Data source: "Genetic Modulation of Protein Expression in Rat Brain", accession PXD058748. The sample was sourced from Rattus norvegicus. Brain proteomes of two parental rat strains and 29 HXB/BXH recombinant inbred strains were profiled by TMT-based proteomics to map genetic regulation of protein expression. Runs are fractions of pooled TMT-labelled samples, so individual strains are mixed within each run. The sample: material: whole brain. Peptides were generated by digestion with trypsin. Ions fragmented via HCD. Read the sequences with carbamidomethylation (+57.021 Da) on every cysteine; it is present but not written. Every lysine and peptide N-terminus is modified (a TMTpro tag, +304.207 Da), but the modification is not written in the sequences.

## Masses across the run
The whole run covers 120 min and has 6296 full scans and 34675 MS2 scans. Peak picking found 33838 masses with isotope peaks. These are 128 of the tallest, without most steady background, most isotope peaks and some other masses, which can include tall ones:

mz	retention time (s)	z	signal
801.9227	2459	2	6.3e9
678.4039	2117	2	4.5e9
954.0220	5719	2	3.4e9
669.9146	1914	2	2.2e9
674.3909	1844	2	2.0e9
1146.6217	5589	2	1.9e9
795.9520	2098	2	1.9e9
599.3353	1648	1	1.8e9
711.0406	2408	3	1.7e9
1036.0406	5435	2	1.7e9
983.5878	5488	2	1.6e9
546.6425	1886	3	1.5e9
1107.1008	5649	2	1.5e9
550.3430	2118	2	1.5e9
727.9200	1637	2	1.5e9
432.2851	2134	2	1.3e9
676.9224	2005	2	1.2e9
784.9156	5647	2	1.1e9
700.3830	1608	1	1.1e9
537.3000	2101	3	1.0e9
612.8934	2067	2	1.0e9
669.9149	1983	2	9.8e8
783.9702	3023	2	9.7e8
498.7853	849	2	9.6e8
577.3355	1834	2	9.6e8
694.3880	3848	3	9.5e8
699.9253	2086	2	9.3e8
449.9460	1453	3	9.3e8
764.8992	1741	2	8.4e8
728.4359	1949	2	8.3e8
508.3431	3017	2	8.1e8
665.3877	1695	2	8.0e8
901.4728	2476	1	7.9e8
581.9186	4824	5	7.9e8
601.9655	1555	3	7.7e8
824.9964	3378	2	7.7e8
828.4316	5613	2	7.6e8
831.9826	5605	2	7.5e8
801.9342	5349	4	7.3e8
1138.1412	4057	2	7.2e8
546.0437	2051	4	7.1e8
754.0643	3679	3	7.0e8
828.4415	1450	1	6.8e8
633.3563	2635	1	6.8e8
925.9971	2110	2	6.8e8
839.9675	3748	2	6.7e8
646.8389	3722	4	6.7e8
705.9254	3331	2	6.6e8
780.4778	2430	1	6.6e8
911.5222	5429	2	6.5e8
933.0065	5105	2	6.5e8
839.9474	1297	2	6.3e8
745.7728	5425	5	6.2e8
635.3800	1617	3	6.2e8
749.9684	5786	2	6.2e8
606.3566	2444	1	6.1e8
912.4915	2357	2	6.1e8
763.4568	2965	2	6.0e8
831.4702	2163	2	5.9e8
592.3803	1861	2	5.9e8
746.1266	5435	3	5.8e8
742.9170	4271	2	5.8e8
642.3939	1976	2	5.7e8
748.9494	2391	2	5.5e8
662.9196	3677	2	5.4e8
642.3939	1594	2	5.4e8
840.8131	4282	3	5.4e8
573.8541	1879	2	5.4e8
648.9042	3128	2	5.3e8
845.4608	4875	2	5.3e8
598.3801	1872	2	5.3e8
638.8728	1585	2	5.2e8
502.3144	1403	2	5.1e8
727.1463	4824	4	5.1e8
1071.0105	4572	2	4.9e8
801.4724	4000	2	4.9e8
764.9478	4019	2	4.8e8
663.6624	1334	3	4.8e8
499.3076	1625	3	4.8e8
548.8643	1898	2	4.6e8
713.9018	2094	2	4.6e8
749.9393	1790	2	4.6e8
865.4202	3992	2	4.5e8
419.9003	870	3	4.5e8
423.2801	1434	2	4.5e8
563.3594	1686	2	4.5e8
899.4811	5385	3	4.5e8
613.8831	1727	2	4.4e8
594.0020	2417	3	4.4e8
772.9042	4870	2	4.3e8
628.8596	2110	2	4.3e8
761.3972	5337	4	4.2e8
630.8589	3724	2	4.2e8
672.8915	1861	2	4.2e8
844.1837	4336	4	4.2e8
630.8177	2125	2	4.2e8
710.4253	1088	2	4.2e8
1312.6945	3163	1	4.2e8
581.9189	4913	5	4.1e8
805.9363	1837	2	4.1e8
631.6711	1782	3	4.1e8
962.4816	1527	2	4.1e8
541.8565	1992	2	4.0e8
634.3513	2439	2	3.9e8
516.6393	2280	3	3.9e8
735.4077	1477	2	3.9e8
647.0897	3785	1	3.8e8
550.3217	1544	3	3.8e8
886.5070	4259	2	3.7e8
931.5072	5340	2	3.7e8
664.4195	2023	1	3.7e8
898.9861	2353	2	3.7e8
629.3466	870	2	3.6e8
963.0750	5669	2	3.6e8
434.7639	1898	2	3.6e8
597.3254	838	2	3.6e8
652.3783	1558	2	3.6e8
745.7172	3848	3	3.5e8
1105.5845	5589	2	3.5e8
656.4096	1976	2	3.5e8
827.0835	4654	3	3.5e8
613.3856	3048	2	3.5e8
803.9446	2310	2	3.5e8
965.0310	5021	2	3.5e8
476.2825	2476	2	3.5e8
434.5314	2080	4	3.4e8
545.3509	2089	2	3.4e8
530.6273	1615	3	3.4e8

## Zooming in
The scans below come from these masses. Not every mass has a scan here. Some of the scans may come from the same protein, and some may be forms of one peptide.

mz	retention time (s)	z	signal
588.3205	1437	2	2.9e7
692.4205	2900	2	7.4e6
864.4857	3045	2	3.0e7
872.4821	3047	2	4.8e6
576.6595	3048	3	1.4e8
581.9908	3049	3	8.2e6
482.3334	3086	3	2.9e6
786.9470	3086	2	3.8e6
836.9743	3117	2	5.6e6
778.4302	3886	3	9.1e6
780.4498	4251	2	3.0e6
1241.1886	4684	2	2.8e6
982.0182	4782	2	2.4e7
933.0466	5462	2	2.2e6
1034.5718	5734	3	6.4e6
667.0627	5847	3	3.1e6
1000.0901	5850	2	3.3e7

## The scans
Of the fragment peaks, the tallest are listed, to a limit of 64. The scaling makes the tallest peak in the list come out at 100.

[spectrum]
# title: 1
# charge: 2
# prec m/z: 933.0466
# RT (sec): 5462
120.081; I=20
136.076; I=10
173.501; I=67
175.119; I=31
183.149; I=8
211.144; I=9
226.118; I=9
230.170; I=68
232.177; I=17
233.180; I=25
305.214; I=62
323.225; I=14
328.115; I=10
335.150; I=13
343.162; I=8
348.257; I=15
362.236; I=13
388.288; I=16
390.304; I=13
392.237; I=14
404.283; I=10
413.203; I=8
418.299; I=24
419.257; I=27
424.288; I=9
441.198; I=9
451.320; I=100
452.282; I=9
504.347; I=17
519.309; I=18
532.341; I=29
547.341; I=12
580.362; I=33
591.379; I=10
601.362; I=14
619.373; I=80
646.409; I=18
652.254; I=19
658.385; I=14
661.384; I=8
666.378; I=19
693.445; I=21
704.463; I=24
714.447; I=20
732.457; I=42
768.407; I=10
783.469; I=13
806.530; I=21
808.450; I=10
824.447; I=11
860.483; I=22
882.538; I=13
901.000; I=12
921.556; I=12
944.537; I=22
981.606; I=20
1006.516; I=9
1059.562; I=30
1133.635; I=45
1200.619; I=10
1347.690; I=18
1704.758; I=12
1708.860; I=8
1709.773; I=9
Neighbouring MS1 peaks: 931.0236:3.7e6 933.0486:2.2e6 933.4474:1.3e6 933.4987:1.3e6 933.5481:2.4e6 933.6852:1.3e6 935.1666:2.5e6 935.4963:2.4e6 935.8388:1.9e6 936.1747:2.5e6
Possible sequences:
#1 GGLSLPDDILEK (near certain, 99%)
Protein: A-kinase anchor protein 6 (Akap6, Q9WVC7)
Matched peaks: y1 (451.320), b4 (619.373), intact tag (305.214), y7 (1133.635), b5 (732.457), y2 (580.362), b8 (1059.562), b3 (532.341), b2 (419.257), a5 (704.463), b7 (944.537), y3 (693.445), y4 (806.530), b5-H2O (714.447), a3 (504.347), b4-H2O (601.362), b1 (362.236), y5 (921.556), a4 (591.379), int PDD (328.115), int LPDD (441.198), int LP (211.144), int LP-CO (183.149), int SLPD (413.203)

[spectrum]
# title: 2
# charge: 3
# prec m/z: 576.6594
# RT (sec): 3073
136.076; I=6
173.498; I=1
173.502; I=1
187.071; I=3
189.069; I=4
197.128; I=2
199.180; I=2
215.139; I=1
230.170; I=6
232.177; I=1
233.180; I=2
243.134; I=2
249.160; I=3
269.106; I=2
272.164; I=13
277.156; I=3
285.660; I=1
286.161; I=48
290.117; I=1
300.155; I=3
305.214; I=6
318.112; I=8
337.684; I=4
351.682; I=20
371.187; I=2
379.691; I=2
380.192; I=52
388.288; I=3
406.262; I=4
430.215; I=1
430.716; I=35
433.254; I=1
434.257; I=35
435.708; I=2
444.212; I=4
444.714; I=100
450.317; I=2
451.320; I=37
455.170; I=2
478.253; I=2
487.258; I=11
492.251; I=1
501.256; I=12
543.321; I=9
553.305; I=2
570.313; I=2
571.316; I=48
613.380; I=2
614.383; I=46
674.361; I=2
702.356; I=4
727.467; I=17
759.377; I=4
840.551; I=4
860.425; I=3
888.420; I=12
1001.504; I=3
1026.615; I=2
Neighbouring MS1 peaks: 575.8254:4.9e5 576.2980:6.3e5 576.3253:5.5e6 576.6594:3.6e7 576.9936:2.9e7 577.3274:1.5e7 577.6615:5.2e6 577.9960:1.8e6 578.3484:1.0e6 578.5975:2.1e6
Possible sequences:
#1 EHMGEILYK (near certain, 99%)
Protein: V-type proton ATPase catalytic subunit A (Atp6v1a, A0A1W2Q641)
Matched peaks: b5++ (444.714), b4++ (380.192), b2++ (286.161), b2 (571.316), y2 (614.383), y1 (451.320), b1 (434.257), b3++ (351.682), y3 (727.467), b5 (888.420), b6++ (501.256), a2 (543.321), int MGE (318.112), immonium Y (136.076), intact tag (305.214), int MG (189.069), b3 (702.356), b4 (759.377), a1 (406.262), y4 (840.551), int GE (187.071), a5 (860.425), b6 (1001.504), int GEI (300.155), b2-H2O++ (277.156), b4-H2O++ (371.187), b2-H2O (553.305), int HM (269.106), b5-H2O++ (435.708), y6 (1026.615), int HMGE (455.170), a3 (674.361), int EI (243.134), int EI-CO (215.139), b6-H2O++ (492.251)

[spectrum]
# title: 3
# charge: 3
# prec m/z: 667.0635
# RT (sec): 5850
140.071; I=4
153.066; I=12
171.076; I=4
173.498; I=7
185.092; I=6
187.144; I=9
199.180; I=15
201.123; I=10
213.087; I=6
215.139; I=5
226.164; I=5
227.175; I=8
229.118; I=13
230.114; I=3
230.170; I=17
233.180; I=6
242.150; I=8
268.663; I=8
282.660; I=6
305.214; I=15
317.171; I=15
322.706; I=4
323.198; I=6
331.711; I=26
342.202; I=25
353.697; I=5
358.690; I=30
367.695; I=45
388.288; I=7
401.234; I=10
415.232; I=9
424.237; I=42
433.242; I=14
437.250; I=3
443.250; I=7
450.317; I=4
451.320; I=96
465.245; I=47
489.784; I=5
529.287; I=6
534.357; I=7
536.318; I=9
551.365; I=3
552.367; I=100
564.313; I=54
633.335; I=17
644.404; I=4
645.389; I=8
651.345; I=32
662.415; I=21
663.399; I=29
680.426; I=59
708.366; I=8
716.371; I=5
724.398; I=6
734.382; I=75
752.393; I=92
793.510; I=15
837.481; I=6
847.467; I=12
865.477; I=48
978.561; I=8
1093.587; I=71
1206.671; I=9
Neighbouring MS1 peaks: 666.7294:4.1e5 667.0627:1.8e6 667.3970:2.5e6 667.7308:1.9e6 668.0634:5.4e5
Possible sequences:
#1 CVSTLLDLIQTK (near certain, 99%)
Protein: AP-2 complex subunit beta (Ap2b1, P62944) (or a close relative)
Matched peaks: y2 (552.367), y1 (451.320), b4 (752.393), b4-H2O (734.382), b7 (1093.587), y3 (680.426), b2 (564.313), b5 (865.477), b1 (465.245), b3 (651.345), y3-NH3 (663.399), y3-H2O++ (331.711), int LLD (342.202), y3-H2O (662.415), b3-H2O (633.335), y4 (793.510), intact tag (305.214), int LL-CO (199.180), int LD (229.118), b5-H2O (847.467), int LD-CO (201.123), b8 (1206.671), a2 (536.318), int TL-CO (187.144), int LL (227.175), int IQ (242.150), b6 (978.561), y2-H2O (534.357), int TLLD (443.250), a5 (837.481), a4 (724.398), int TL (215.139), y1++ (226.164), a1 (437.250), int QT (230.114)

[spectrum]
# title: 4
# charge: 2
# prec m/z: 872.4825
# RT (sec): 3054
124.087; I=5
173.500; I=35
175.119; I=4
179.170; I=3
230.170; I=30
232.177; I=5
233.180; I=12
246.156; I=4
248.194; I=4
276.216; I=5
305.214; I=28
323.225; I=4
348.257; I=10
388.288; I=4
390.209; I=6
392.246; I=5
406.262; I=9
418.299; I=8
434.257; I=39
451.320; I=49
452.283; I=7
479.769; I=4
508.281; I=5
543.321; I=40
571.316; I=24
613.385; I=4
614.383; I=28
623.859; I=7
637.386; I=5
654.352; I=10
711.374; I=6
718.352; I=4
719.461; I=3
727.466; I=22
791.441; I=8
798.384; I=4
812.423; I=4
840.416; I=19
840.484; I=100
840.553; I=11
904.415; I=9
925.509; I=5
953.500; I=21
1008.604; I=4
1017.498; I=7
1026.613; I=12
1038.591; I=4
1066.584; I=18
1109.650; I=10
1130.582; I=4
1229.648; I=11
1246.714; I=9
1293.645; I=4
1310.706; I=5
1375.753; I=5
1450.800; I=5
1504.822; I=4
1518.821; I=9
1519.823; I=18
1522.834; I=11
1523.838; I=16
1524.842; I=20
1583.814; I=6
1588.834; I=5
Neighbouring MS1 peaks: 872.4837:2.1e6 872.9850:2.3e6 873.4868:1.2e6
Relative to scan 2, the neutral mass is about 15.99 Da heavier. Shared peaks include scan 2's b1, b2, y1, y2, y3, y4 and y6. Moved by the same mass: that scan's b3 to 718.352, b5 to 904.415, b6 to 1017.498.
Possible sequences:
#1 EHM(ox)GEILYK (near certain, 99%)
Protein: V-type proton ATPase catalytic subunit A (Atp6v1a, A0A1W2Q641)
Matched peaks: parent-CH4SO++ (840.484), y1 (451.320), a2 (543.321), b1 (434.257), intact tag (305.214), y2 (614.383), b2 (571.316), y3 (727.466), b6-CH4SO (953.500), b5-CH4SO (840.416), b7-CH4SO (1066.584), y6 (1026.613), y4 (840.553), b8-CH4SO (1229.648), y7-CH4SO (1109.650), b3-CH4SO (654.352), b5 (904.415), a1 (406.262), y8-CH4SO (1246.714), b6 (1017.498), b4-CH4SO (711.374), y8 (1310.706), b7 (1130.582), y6-H2O (1008.604), b3 (718.352), b8 (1293.645)

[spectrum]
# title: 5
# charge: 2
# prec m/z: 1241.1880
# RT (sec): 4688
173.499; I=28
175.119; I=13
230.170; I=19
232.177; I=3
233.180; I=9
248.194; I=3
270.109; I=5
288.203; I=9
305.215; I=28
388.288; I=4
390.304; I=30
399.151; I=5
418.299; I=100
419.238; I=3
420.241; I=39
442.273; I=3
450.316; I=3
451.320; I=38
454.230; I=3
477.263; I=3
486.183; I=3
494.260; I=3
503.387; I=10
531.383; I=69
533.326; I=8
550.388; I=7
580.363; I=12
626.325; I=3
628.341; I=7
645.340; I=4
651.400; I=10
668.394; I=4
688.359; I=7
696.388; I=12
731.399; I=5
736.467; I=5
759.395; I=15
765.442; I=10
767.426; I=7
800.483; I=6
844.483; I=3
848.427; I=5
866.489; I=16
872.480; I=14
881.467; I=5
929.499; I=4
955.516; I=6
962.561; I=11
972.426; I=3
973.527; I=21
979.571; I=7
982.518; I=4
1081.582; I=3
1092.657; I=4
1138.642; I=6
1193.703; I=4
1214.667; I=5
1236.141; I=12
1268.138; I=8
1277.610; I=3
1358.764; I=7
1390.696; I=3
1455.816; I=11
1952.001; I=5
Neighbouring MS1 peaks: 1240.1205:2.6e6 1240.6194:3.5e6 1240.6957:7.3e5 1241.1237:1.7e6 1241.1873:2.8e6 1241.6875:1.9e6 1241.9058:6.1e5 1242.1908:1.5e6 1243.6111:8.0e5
Possible sequences:
#1 IIPGDESSNATLLTNAEK (near certain, 99%)
Protein: Membrane associated guanylate kinase, WW and PDZ domain containing 1 (Magi1, M0R8T1)
Matched peaks: b1 (418.299), b2 (531.383), y1 (451.320), a1 (390.304), intact tag (305.215), y5 (866.489), y2 (580.363), y3 (651.400), a2 (503.387), y4 (765.442), y6 (979.571), b5 (800.483), int PGDE (399.151), int PGD (270.109), y7 (1092.657), y8 (1193.703), int PGDES (486.183)

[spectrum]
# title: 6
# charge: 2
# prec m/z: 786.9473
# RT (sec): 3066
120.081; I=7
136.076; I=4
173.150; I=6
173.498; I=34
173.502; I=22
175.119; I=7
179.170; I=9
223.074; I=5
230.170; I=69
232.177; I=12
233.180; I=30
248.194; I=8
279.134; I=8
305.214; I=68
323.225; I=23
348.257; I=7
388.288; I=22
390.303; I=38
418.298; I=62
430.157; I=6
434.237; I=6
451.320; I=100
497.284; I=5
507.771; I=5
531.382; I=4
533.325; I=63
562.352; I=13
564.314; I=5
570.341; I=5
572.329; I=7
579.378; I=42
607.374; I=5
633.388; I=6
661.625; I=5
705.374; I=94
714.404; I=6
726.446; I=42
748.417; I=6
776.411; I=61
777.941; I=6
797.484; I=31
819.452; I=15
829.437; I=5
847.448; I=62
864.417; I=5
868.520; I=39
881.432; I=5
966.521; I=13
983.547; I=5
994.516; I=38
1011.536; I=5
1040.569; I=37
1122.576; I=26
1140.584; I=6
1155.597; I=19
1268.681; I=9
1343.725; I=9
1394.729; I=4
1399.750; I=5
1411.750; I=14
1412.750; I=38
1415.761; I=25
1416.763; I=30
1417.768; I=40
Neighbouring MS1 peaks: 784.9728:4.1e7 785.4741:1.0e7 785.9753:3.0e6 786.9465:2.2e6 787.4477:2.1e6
Possible sequences:
#1 LDGDAAFQK (near certain, 99%)
Protein: Ankyrin 2 (Ank2, A0A0G2KAS9)
Matched peaks: y1 (451.320), b4 (705.374), intact tag (305.214), b2 (533.325), b1 (418.298), b6 (847.448), b5 (776.411), y2 (579.378), y3 (726.446), y5 (868.520), a1 (390.303), b7 (994.516), y7 (1040.569), y4 (797.484), b8 (1122.576), y8 (1155.597), a6 (819.452), a3 (562.352), y6-NH3 (966.521), immonium F (120.081), parent-H2O++ (777.941), a5 (748.417), y6 (983.547), b6-H2O (829.437)

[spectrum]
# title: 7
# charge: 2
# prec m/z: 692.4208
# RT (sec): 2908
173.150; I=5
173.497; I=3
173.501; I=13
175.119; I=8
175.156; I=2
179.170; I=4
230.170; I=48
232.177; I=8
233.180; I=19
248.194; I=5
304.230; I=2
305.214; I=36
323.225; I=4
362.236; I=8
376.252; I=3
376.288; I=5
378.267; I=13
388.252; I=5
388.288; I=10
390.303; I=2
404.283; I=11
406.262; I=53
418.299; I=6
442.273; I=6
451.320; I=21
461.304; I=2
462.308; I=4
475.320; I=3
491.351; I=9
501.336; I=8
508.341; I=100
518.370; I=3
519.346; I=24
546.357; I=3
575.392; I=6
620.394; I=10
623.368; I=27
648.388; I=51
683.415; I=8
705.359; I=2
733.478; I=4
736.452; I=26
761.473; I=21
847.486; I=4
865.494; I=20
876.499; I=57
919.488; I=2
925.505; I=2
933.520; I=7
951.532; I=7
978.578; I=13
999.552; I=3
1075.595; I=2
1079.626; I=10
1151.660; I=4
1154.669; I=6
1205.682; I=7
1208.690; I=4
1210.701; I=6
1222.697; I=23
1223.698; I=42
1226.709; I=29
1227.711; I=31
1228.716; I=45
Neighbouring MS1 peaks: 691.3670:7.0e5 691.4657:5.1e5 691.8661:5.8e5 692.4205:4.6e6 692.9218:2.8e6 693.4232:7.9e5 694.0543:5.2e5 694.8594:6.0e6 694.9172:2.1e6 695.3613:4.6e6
Possible sequences:
#1 TIELDGK (very likely, 90%)
#2 TLEIDGK (long shot, 10%)
The sequence fits with Ile and with Leu.
Protein: Ras-related protein Rab-1B (Rab1b, P10536) (or a close relative)
Matched peaks, assuming the first: y2 (508.341), b5 (876.499), b1 (406.262), b3 (648.388), intact tag (305.214), y3 (623.368), y4 (736.452), b2 (519.346), y1 (451.320), b4 (761.473), y5 (865.494), y6 (978.578), a1 (378.267), a3 (620.394), a2 (491.351), parent-H2O++ (683.415), b2-H2O (501.336), b6 (933.520), a4 (733.478), y5-H2O (847.486)

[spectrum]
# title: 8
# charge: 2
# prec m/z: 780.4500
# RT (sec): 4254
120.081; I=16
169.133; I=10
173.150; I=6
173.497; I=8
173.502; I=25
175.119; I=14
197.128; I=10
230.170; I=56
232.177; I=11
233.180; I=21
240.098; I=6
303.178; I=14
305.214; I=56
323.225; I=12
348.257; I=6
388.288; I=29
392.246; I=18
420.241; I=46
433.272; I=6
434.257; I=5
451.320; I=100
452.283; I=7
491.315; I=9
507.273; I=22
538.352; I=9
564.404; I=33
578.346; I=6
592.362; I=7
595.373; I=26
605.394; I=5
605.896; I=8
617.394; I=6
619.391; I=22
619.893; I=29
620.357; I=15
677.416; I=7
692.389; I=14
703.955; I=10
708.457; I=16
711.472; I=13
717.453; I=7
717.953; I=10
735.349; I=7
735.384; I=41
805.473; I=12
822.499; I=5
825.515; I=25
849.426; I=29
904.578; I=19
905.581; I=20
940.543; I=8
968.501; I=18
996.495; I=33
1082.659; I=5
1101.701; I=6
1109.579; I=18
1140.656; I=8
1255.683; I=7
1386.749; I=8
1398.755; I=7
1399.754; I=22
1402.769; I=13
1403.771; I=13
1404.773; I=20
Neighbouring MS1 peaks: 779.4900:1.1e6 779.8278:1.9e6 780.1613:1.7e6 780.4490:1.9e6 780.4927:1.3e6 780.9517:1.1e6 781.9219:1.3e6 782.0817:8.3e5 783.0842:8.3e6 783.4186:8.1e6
Possible sequences:
#1 DSLDNFIK (near certain, 99%)
Protein: RING-type E3 ubiquitin transferase (Dzip3, D4A1V8)
Matched peaks: y1 (451.320), intact tag (305.214), b1 (420.241), b4 (735.384), b6 (996.495), y2 (564.404), b5 (849.426), y4 (825.515), b2 (507.273), b7 (1109.579), a6 (968.501), a1 (392.246), immonium F (120.081), b3 (620.357), y3 (711.472), y7 (1140.656), y5 (940.543), a3 (592.362)
Apparently also in the isolation window: SVSNLKPVPVIGSK (3+), giving b2 (491.315), y2 (538.352), b3 (578.346), y3 (595.373), b4 (692.389), y4 (708.457), b5 (805.473), y6 (904.578)

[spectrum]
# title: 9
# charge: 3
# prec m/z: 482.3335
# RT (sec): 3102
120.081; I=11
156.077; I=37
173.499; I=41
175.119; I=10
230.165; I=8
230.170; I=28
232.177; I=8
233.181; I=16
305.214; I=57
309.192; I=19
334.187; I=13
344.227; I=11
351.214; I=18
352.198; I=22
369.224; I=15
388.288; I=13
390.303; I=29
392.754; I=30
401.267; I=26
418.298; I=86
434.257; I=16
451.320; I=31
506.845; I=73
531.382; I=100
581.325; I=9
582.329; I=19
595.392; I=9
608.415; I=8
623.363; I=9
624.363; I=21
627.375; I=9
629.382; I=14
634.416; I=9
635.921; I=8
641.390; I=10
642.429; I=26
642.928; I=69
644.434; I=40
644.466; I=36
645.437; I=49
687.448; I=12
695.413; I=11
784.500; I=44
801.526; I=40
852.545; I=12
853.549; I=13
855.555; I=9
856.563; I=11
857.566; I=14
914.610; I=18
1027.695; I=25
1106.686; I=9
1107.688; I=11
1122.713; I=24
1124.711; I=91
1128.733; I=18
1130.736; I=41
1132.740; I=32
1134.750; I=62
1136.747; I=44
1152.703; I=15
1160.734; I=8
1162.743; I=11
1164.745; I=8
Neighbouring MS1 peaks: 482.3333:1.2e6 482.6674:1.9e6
Possible sequences:
#1 IIIPPRK (very likely, 90%)
#2 LLLPPRK (long shot, 5%)
The sequence fits with Ile and with Leu.
Protein: Ankyrin 2 (Ank2, A0A0G2KAS9)
Matched peaks, assuming the first: b2 (531.382), b1 (418.298), intact tag (305.214), y4-NH3 (784.500), y4 (801.526), b3 (644.466), y1 (451.320), y4-NH3++ (392.754), a1 (390.303), y4++ (401.267), y6 (1027.695), int PPR (351.214), y5 (914.610), y3-NH3 (687.448), y3-NH3++ (344.227)

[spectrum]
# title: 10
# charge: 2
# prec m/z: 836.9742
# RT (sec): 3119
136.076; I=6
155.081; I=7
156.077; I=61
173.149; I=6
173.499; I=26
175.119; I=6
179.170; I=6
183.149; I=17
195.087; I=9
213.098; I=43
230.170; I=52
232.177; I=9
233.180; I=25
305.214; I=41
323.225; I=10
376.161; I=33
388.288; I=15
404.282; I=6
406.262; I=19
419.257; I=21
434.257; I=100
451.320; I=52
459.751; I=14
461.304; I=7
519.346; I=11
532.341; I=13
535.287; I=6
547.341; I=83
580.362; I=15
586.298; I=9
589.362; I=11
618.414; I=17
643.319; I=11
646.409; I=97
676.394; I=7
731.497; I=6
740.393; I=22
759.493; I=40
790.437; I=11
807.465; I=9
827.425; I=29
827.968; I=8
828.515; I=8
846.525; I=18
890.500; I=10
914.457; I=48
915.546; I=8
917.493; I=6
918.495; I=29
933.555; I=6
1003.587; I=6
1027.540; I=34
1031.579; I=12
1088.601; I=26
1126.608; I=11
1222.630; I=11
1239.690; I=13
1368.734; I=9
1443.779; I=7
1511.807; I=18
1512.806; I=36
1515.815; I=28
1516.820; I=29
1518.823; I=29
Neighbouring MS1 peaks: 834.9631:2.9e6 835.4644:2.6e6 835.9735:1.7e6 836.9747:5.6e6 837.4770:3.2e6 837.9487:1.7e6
Possible sequences:
#1 ELVLSSCEK (near certain, 99%)
Protein: BRCA2 and CDKN1A interacting protein (Bccip, D3ZB65)
Matched peaks: b1 (434.257), b3 (646.409), b2 (547.341), y1 (451.320), y5 (914.457), intact tag (305.214), b4 (759.493), y6 (1027.540), y4 (827.425), y3 (740.393), a1 (406.262), b5 (846.525), a3 (618.414), y2 (580.362), y8 (1239.690), y7 (1126.608), a2 (519.346), b8 (1222.630), b5-H2O (828.515), b6-H2O (915.546), parent-H2O++ (827.968), b6 (933.555), a4 (731.497)

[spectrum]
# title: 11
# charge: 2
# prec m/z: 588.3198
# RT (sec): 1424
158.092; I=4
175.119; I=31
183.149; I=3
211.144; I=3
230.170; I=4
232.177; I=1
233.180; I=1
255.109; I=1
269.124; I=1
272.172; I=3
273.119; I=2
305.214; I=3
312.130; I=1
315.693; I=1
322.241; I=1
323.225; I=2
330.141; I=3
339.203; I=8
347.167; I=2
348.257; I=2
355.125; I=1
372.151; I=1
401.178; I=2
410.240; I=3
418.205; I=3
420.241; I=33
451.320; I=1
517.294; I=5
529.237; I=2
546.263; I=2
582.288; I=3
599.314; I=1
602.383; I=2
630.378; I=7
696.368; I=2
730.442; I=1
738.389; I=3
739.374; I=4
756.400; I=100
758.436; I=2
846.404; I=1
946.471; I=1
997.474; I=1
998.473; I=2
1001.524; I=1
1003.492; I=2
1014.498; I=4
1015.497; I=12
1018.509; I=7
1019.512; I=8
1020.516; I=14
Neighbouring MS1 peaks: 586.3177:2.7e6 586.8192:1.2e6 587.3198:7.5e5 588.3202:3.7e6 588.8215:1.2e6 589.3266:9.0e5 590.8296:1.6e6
Possible sequences:
#1 DPLQAGDR (near certain, 99%)
Protein: Adhesion G protein-coupled receptor L1 (Adgrl1, O88917)
Matched peaks: y7 (756.400), b1 (420.241), y1 (175.119), int PLQ (339.203), b3 (630.378), b2 (517.294), y1-NH3 (158.092), y7-NH3 (739.374), int PLQA (410.240), int PL-CO (183.149), intact tag (305.214), y4 (418.205), int PL (211.144), int PLQAGD (582.288), y7-H2O (738.389), y3-NH3 (330.141), a3 (602.383), b4 (758.436), y4-NH3 (401.178), y2-NH3 (273.119), y3 (347.167), y5-NH3 (529.237), y5 (546.263), a4 (730.442), int QAGD (372.151), b7 (1001.524)

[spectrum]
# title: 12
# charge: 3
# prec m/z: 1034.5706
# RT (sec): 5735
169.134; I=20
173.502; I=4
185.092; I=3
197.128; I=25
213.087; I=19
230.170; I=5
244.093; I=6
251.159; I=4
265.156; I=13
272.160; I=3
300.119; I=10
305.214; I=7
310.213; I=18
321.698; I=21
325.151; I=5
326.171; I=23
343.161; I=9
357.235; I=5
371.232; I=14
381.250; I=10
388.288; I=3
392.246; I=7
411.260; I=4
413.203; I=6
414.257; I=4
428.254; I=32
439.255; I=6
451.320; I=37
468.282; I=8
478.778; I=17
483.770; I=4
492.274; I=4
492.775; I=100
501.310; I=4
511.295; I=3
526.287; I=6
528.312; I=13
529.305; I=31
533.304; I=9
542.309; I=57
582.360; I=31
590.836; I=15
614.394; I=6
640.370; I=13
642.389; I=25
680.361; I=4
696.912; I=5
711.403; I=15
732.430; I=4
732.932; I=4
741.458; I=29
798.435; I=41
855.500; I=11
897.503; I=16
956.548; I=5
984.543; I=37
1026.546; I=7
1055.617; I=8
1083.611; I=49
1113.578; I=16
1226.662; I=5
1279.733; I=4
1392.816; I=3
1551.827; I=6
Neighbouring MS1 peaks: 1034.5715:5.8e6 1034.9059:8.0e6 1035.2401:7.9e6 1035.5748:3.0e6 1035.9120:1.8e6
Possible sequences:
#1 SHLVNEVPVLASPDLLSEVSEMK (near certain, 99%)
Protein: Ankyrin 2 (Ank2, A0A0G2KAS9)
Matched peaks: b6++ (492.775), b7++ (542.309), b7 (1083.611), y4 (798.435), b6 (984.543), y1 (451.320), b5++ (428.254), b2 (529.305), y2 (582.360), b4 (741.458), b3 (642.389), int VP (197.128), int EVP (326.171), b3++ (321.698), int VP-CO (169.134), int PD (213.087), int PVL (310.213), y7 (1113.578), y5 (897.503), b8++ (590.836), y3 (711.403), b4++ (371.232), b2++ (265.156), b9++ (640.370), b5 (855.500), int PVLA (381.250), int SPD (300.119), int VNE (343.161), b7-H2O++ (533.304), a7 (1055.617), int PVLAS (468.282), b1 (392.246), y6 (1026.546), intact tag (305.214), int NE (244.093), int SPDL (413.203), a3 (614.394), int PDLLS (526.287), int PDLL (439.255), y11 (1551.827), b10++ (696.912), y8 (1226.662), a6 (956.548), int VNE-H2O (325.151), a2 (501.310), b11++ iso1 (732.932), b6-H2O++ (483.770), b9 (1279.733), b11++ (732.430), b10 (1392.816), b2-H2O (511.295), int SP (185.092), int LAS (272.160)

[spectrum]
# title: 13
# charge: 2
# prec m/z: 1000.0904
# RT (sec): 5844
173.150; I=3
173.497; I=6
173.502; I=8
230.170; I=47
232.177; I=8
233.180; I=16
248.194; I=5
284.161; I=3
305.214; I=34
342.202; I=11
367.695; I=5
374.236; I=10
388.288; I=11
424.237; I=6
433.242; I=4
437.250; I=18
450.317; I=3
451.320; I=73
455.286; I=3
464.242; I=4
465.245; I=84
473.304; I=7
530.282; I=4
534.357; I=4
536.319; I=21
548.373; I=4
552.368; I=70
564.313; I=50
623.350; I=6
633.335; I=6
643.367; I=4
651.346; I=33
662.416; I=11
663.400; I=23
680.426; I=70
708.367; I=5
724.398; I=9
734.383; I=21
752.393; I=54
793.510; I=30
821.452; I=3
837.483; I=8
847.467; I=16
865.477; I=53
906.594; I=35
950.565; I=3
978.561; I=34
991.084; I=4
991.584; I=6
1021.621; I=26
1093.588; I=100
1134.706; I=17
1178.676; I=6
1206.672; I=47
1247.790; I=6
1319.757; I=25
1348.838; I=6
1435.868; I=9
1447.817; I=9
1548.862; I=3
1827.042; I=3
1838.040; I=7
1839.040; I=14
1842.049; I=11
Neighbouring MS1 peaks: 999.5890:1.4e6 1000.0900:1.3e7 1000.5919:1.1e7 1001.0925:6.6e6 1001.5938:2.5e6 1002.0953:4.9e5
Same neutral mass as scan 3, at another charge and at about the same time. Recurring here: scan 3's b5, b6, b7, b8, y1, y2, y3 and y4.
Possible sequences:
#1 CVSTLLDLIQTK (near certain, 99%)
Protein: AP-2 complex subunit beta (Ap2b1, P62944) (or a close relative)
Matched peaks: b7 (1093.588), b1 (465.245), y1 (451.320), y2 (552.368), y3 (680.426), b4 (752.393), b5 (865.477), b2 (564.313), b8 (1206.672), y5 (906.594), b6 (978.561), intact tag (305.214), b3 (651.346), y4 (793.510), y6 (1021.621), b9 (1319.757), y3-NH3 (663.400), a2 (536.319), b4-H2O (734.383), a1 (437.250), y7 (1134.706), b5-H2O (847.467), y3-H2O (662.416), int LLD (342.202), a4 (724.398), b10 (1447.817), y10 (1435.868), a5 (837.483), a8 (1178.676), parent-NH3++ (991.584), y8 (1247.790), b3-H2O (633.335), y9 (1348.838), a3 (623.350), parent-H2O++ (991.084), y2-H2O (534.357), a6 (950.565), b11 (1548.862), int LLDL (455.286)

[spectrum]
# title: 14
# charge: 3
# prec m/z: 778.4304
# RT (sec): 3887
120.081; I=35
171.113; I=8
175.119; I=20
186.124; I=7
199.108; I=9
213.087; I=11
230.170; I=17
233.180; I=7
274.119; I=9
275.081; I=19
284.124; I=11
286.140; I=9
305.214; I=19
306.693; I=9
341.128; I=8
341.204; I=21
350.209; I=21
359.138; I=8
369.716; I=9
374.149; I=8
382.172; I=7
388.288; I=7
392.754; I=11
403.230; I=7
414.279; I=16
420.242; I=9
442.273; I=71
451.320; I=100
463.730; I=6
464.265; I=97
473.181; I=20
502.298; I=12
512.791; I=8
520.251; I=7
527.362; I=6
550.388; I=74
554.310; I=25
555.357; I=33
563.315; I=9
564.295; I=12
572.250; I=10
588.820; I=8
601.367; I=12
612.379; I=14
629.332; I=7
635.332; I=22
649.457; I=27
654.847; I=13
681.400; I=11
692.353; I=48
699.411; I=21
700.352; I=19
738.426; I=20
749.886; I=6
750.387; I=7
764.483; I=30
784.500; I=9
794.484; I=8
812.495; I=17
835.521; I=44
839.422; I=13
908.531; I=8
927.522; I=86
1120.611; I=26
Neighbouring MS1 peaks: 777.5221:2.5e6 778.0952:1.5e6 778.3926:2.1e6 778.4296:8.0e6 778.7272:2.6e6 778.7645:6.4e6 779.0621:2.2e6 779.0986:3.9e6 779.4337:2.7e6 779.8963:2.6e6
Possible sequences:
#1 HIGSIDPTCNVADVVK (near certain, 99%)
Protein: Protein-serine/threonine kinase (Pdk3, A6IPZ9)
Matched peaks: y1 (451.320), b6++ (464.265), b6 (927.522), y2 (550.388), b1 (442.273), y5 (835.521), b2 (555.357), y4 (764.483), y3 (649.457), b8-H2O++ (554.310), b4 (699.411), b4++ (350.209), b4-H2O++ (341.204), int PTCN (473.181), b10++ (700.352), intact tag (305.214), int CN (275.081), b5 (812.495), a1 (414.279), b3 (612.379), int DP (213.087), b4-H2O (681.400), int PTCNV (572.250), int PT (199.108), int VAD (286.140), b3++ (306.693), b8++ (563.315), a5 (784.500), b5-H2O (794.484), int PTC-H2O (341.128), int CNV (374.149), b7++ (512.791), int IG (171.113), int PTC (359.138), b11++ iso1 (750.387), b11++ (749.886), a2 (527.362)
Apparently also in the isolation window: DSGAGFSASEPDAVHVVLDR (3+), giving y1 (175.119), y3 (403.230), y4 (502.298), b3 (564.295), y5 (601.367), b4 (635.332), b5 (692.353), y6 (738.426), b6 (839.422), y8 (908.531), y10 (1120.611)

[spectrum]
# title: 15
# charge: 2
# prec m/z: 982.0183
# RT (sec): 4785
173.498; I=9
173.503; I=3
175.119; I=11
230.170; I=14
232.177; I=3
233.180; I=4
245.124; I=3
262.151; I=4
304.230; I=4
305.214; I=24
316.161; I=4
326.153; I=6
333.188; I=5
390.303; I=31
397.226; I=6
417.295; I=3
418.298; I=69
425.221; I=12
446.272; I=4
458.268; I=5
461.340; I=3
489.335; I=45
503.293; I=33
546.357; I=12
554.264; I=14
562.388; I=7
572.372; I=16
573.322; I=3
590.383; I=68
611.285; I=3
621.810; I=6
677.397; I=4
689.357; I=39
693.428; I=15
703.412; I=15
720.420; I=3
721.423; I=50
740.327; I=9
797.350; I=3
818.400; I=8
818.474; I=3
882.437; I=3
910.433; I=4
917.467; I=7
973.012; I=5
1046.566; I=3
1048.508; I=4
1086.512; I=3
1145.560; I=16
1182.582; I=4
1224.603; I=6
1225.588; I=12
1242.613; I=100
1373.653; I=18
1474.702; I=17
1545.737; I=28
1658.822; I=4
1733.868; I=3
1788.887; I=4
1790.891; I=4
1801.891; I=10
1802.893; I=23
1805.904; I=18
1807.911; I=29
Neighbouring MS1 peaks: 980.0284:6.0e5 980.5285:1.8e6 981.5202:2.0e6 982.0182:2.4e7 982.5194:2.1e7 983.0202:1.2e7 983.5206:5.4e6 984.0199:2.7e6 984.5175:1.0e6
Possible sequences:
#1 LATMPPMVEGEGLASR (near certain, 99%)
Protein: Ankyrin 2 (Ank2, A0A0G2KAS9)
Matched peaks: y12 (1242.613), b1 (418.298), b3 (590.383), b4 (721.423), b2 (489.335), y7 (689.357), y5 (503.293), a1 (390.303), y15 (1545.737), intact tag (305.214), y13 (1373.653), y14 (1474.702), y11 (1145.560), b3-H2O (572.372), a4 (693.428), b4-H2O (703.412), int PPMVE (554.264), y12-NH3 (1225.588), int PPMV (425.221), y1 (175.119), y8 (818.400), y9 (917.467), a3 (562.388), int MPP (326.153), y12++ (621.810), y12-H2O (1224.603), y3 (333.188), parent-H2O++ (973.012), y3-NH3 (316.161), y4 (446.272), y2 (262.151), y10 (1048.508), y2-NH3 (245.124), int PPMVEG (611.285), a2 (461.340), b7 (1046.566), b5 (818.474)

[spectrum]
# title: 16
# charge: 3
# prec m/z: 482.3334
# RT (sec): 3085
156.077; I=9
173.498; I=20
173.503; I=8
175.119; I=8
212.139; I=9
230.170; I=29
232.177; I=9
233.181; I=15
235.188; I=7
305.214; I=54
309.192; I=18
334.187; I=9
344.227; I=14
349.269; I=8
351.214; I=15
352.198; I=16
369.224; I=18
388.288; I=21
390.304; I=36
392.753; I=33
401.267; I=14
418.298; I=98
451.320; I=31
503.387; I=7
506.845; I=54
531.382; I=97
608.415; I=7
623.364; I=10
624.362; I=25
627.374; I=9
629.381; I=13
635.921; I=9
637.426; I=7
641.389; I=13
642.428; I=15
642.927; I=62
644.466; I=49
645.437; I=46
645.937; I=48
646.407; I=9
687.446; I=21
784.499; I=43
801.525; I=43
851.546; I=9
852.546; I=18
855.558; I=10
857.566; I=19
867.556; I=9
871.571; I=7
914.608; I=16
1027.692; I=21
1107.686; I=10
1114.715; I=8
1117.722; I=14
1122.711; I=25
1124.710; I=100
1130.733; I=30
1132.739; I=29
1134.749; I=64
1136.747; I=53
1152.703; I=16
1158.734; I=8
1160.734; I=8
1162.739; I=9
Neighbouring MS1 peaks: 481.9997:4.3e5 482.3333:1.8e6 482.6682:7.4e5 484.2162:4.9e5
Same precursor as scan 9 and at about the same time. Shared peaks include scan 9's b1, b2, b3, y1, y4, y4++, y5 and y6.
Possible sequences:
#1 IIIPPRK (very likely, 90%)
#2 LLLPPRK (long shot, 5%)
The sequence fits with Ile and with Leu.
Protein: Ankyrin 2 (Ank2, A0A0G2KAS9)
Matched peaks, assuming the first: b1 (418.298), b2 (531.382), intact tag (305.214), b3 (644.466), y4-NH3 (784.499), y4 (801.525), a1 (390.304), y4-NH3++ (392.753), y1 (451.320), y3-NH3 (687.446), y6 (1027.692), y5 (914.608), int PPR (351.214), y3-NH3++ (344.227), y4++ (401.267), a2 (503.387)

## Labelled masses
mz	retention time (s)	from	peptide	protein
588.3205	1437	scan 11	DPLQAGDR	Adgrl1
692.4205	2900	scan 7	TIELDGK	Rab1b (or a close relative)
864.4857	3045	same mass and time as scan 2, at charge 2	EHMGEILYK	Atp6v1a
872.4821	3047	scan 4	EHM(ox)GEILYK	Atp6v1a
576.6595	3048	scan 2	EHMGEILYK	Atp6v1a
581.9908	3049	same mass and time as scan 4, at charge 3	EHM(ox)GEILYK	Atp6v1a
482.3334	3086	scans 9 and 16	IIIPPRK	Ank2
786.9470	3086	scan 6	LDGDAAFQK	Ank2
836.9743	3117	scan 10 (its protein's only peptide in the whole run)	ELVLSSCEK	Bccip (rests on one peptide)
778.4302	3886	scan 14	HIGSIDPTCNVADVVK	Pdk3
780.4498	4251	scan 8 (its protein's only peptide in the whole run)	DSLDNFIK	Dzip3 (rests on one peptide)
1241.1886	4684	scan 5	IIPGDESSNATLLTNAEK	Magi1
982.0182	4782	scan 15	LATMPPMVEGEGLASR	Ank2
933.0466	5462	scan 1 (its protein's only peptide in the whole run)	GGLSLPDDILEK	Akap6 (rests on one peptide)
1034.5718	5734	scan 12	SHLVNEVPVLASPDLLSEVSEMK	Ank2
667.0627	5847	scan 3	CVSTLLDLIQTK	Ap2b1 (or a close relative)
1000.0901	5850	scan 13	CVSTLLDLIQTK	Ap2b1 (or a close relative)

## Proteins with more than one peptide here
- Scans 6, 9, 12, 15 and 16: 4 peptides of Ankyrin 2 (Ank2, A0A0G2KAS9). These scans cover residues 1006-1012, 1029-1044, 1504-1526 and 3857-3865 of its 4013 residues.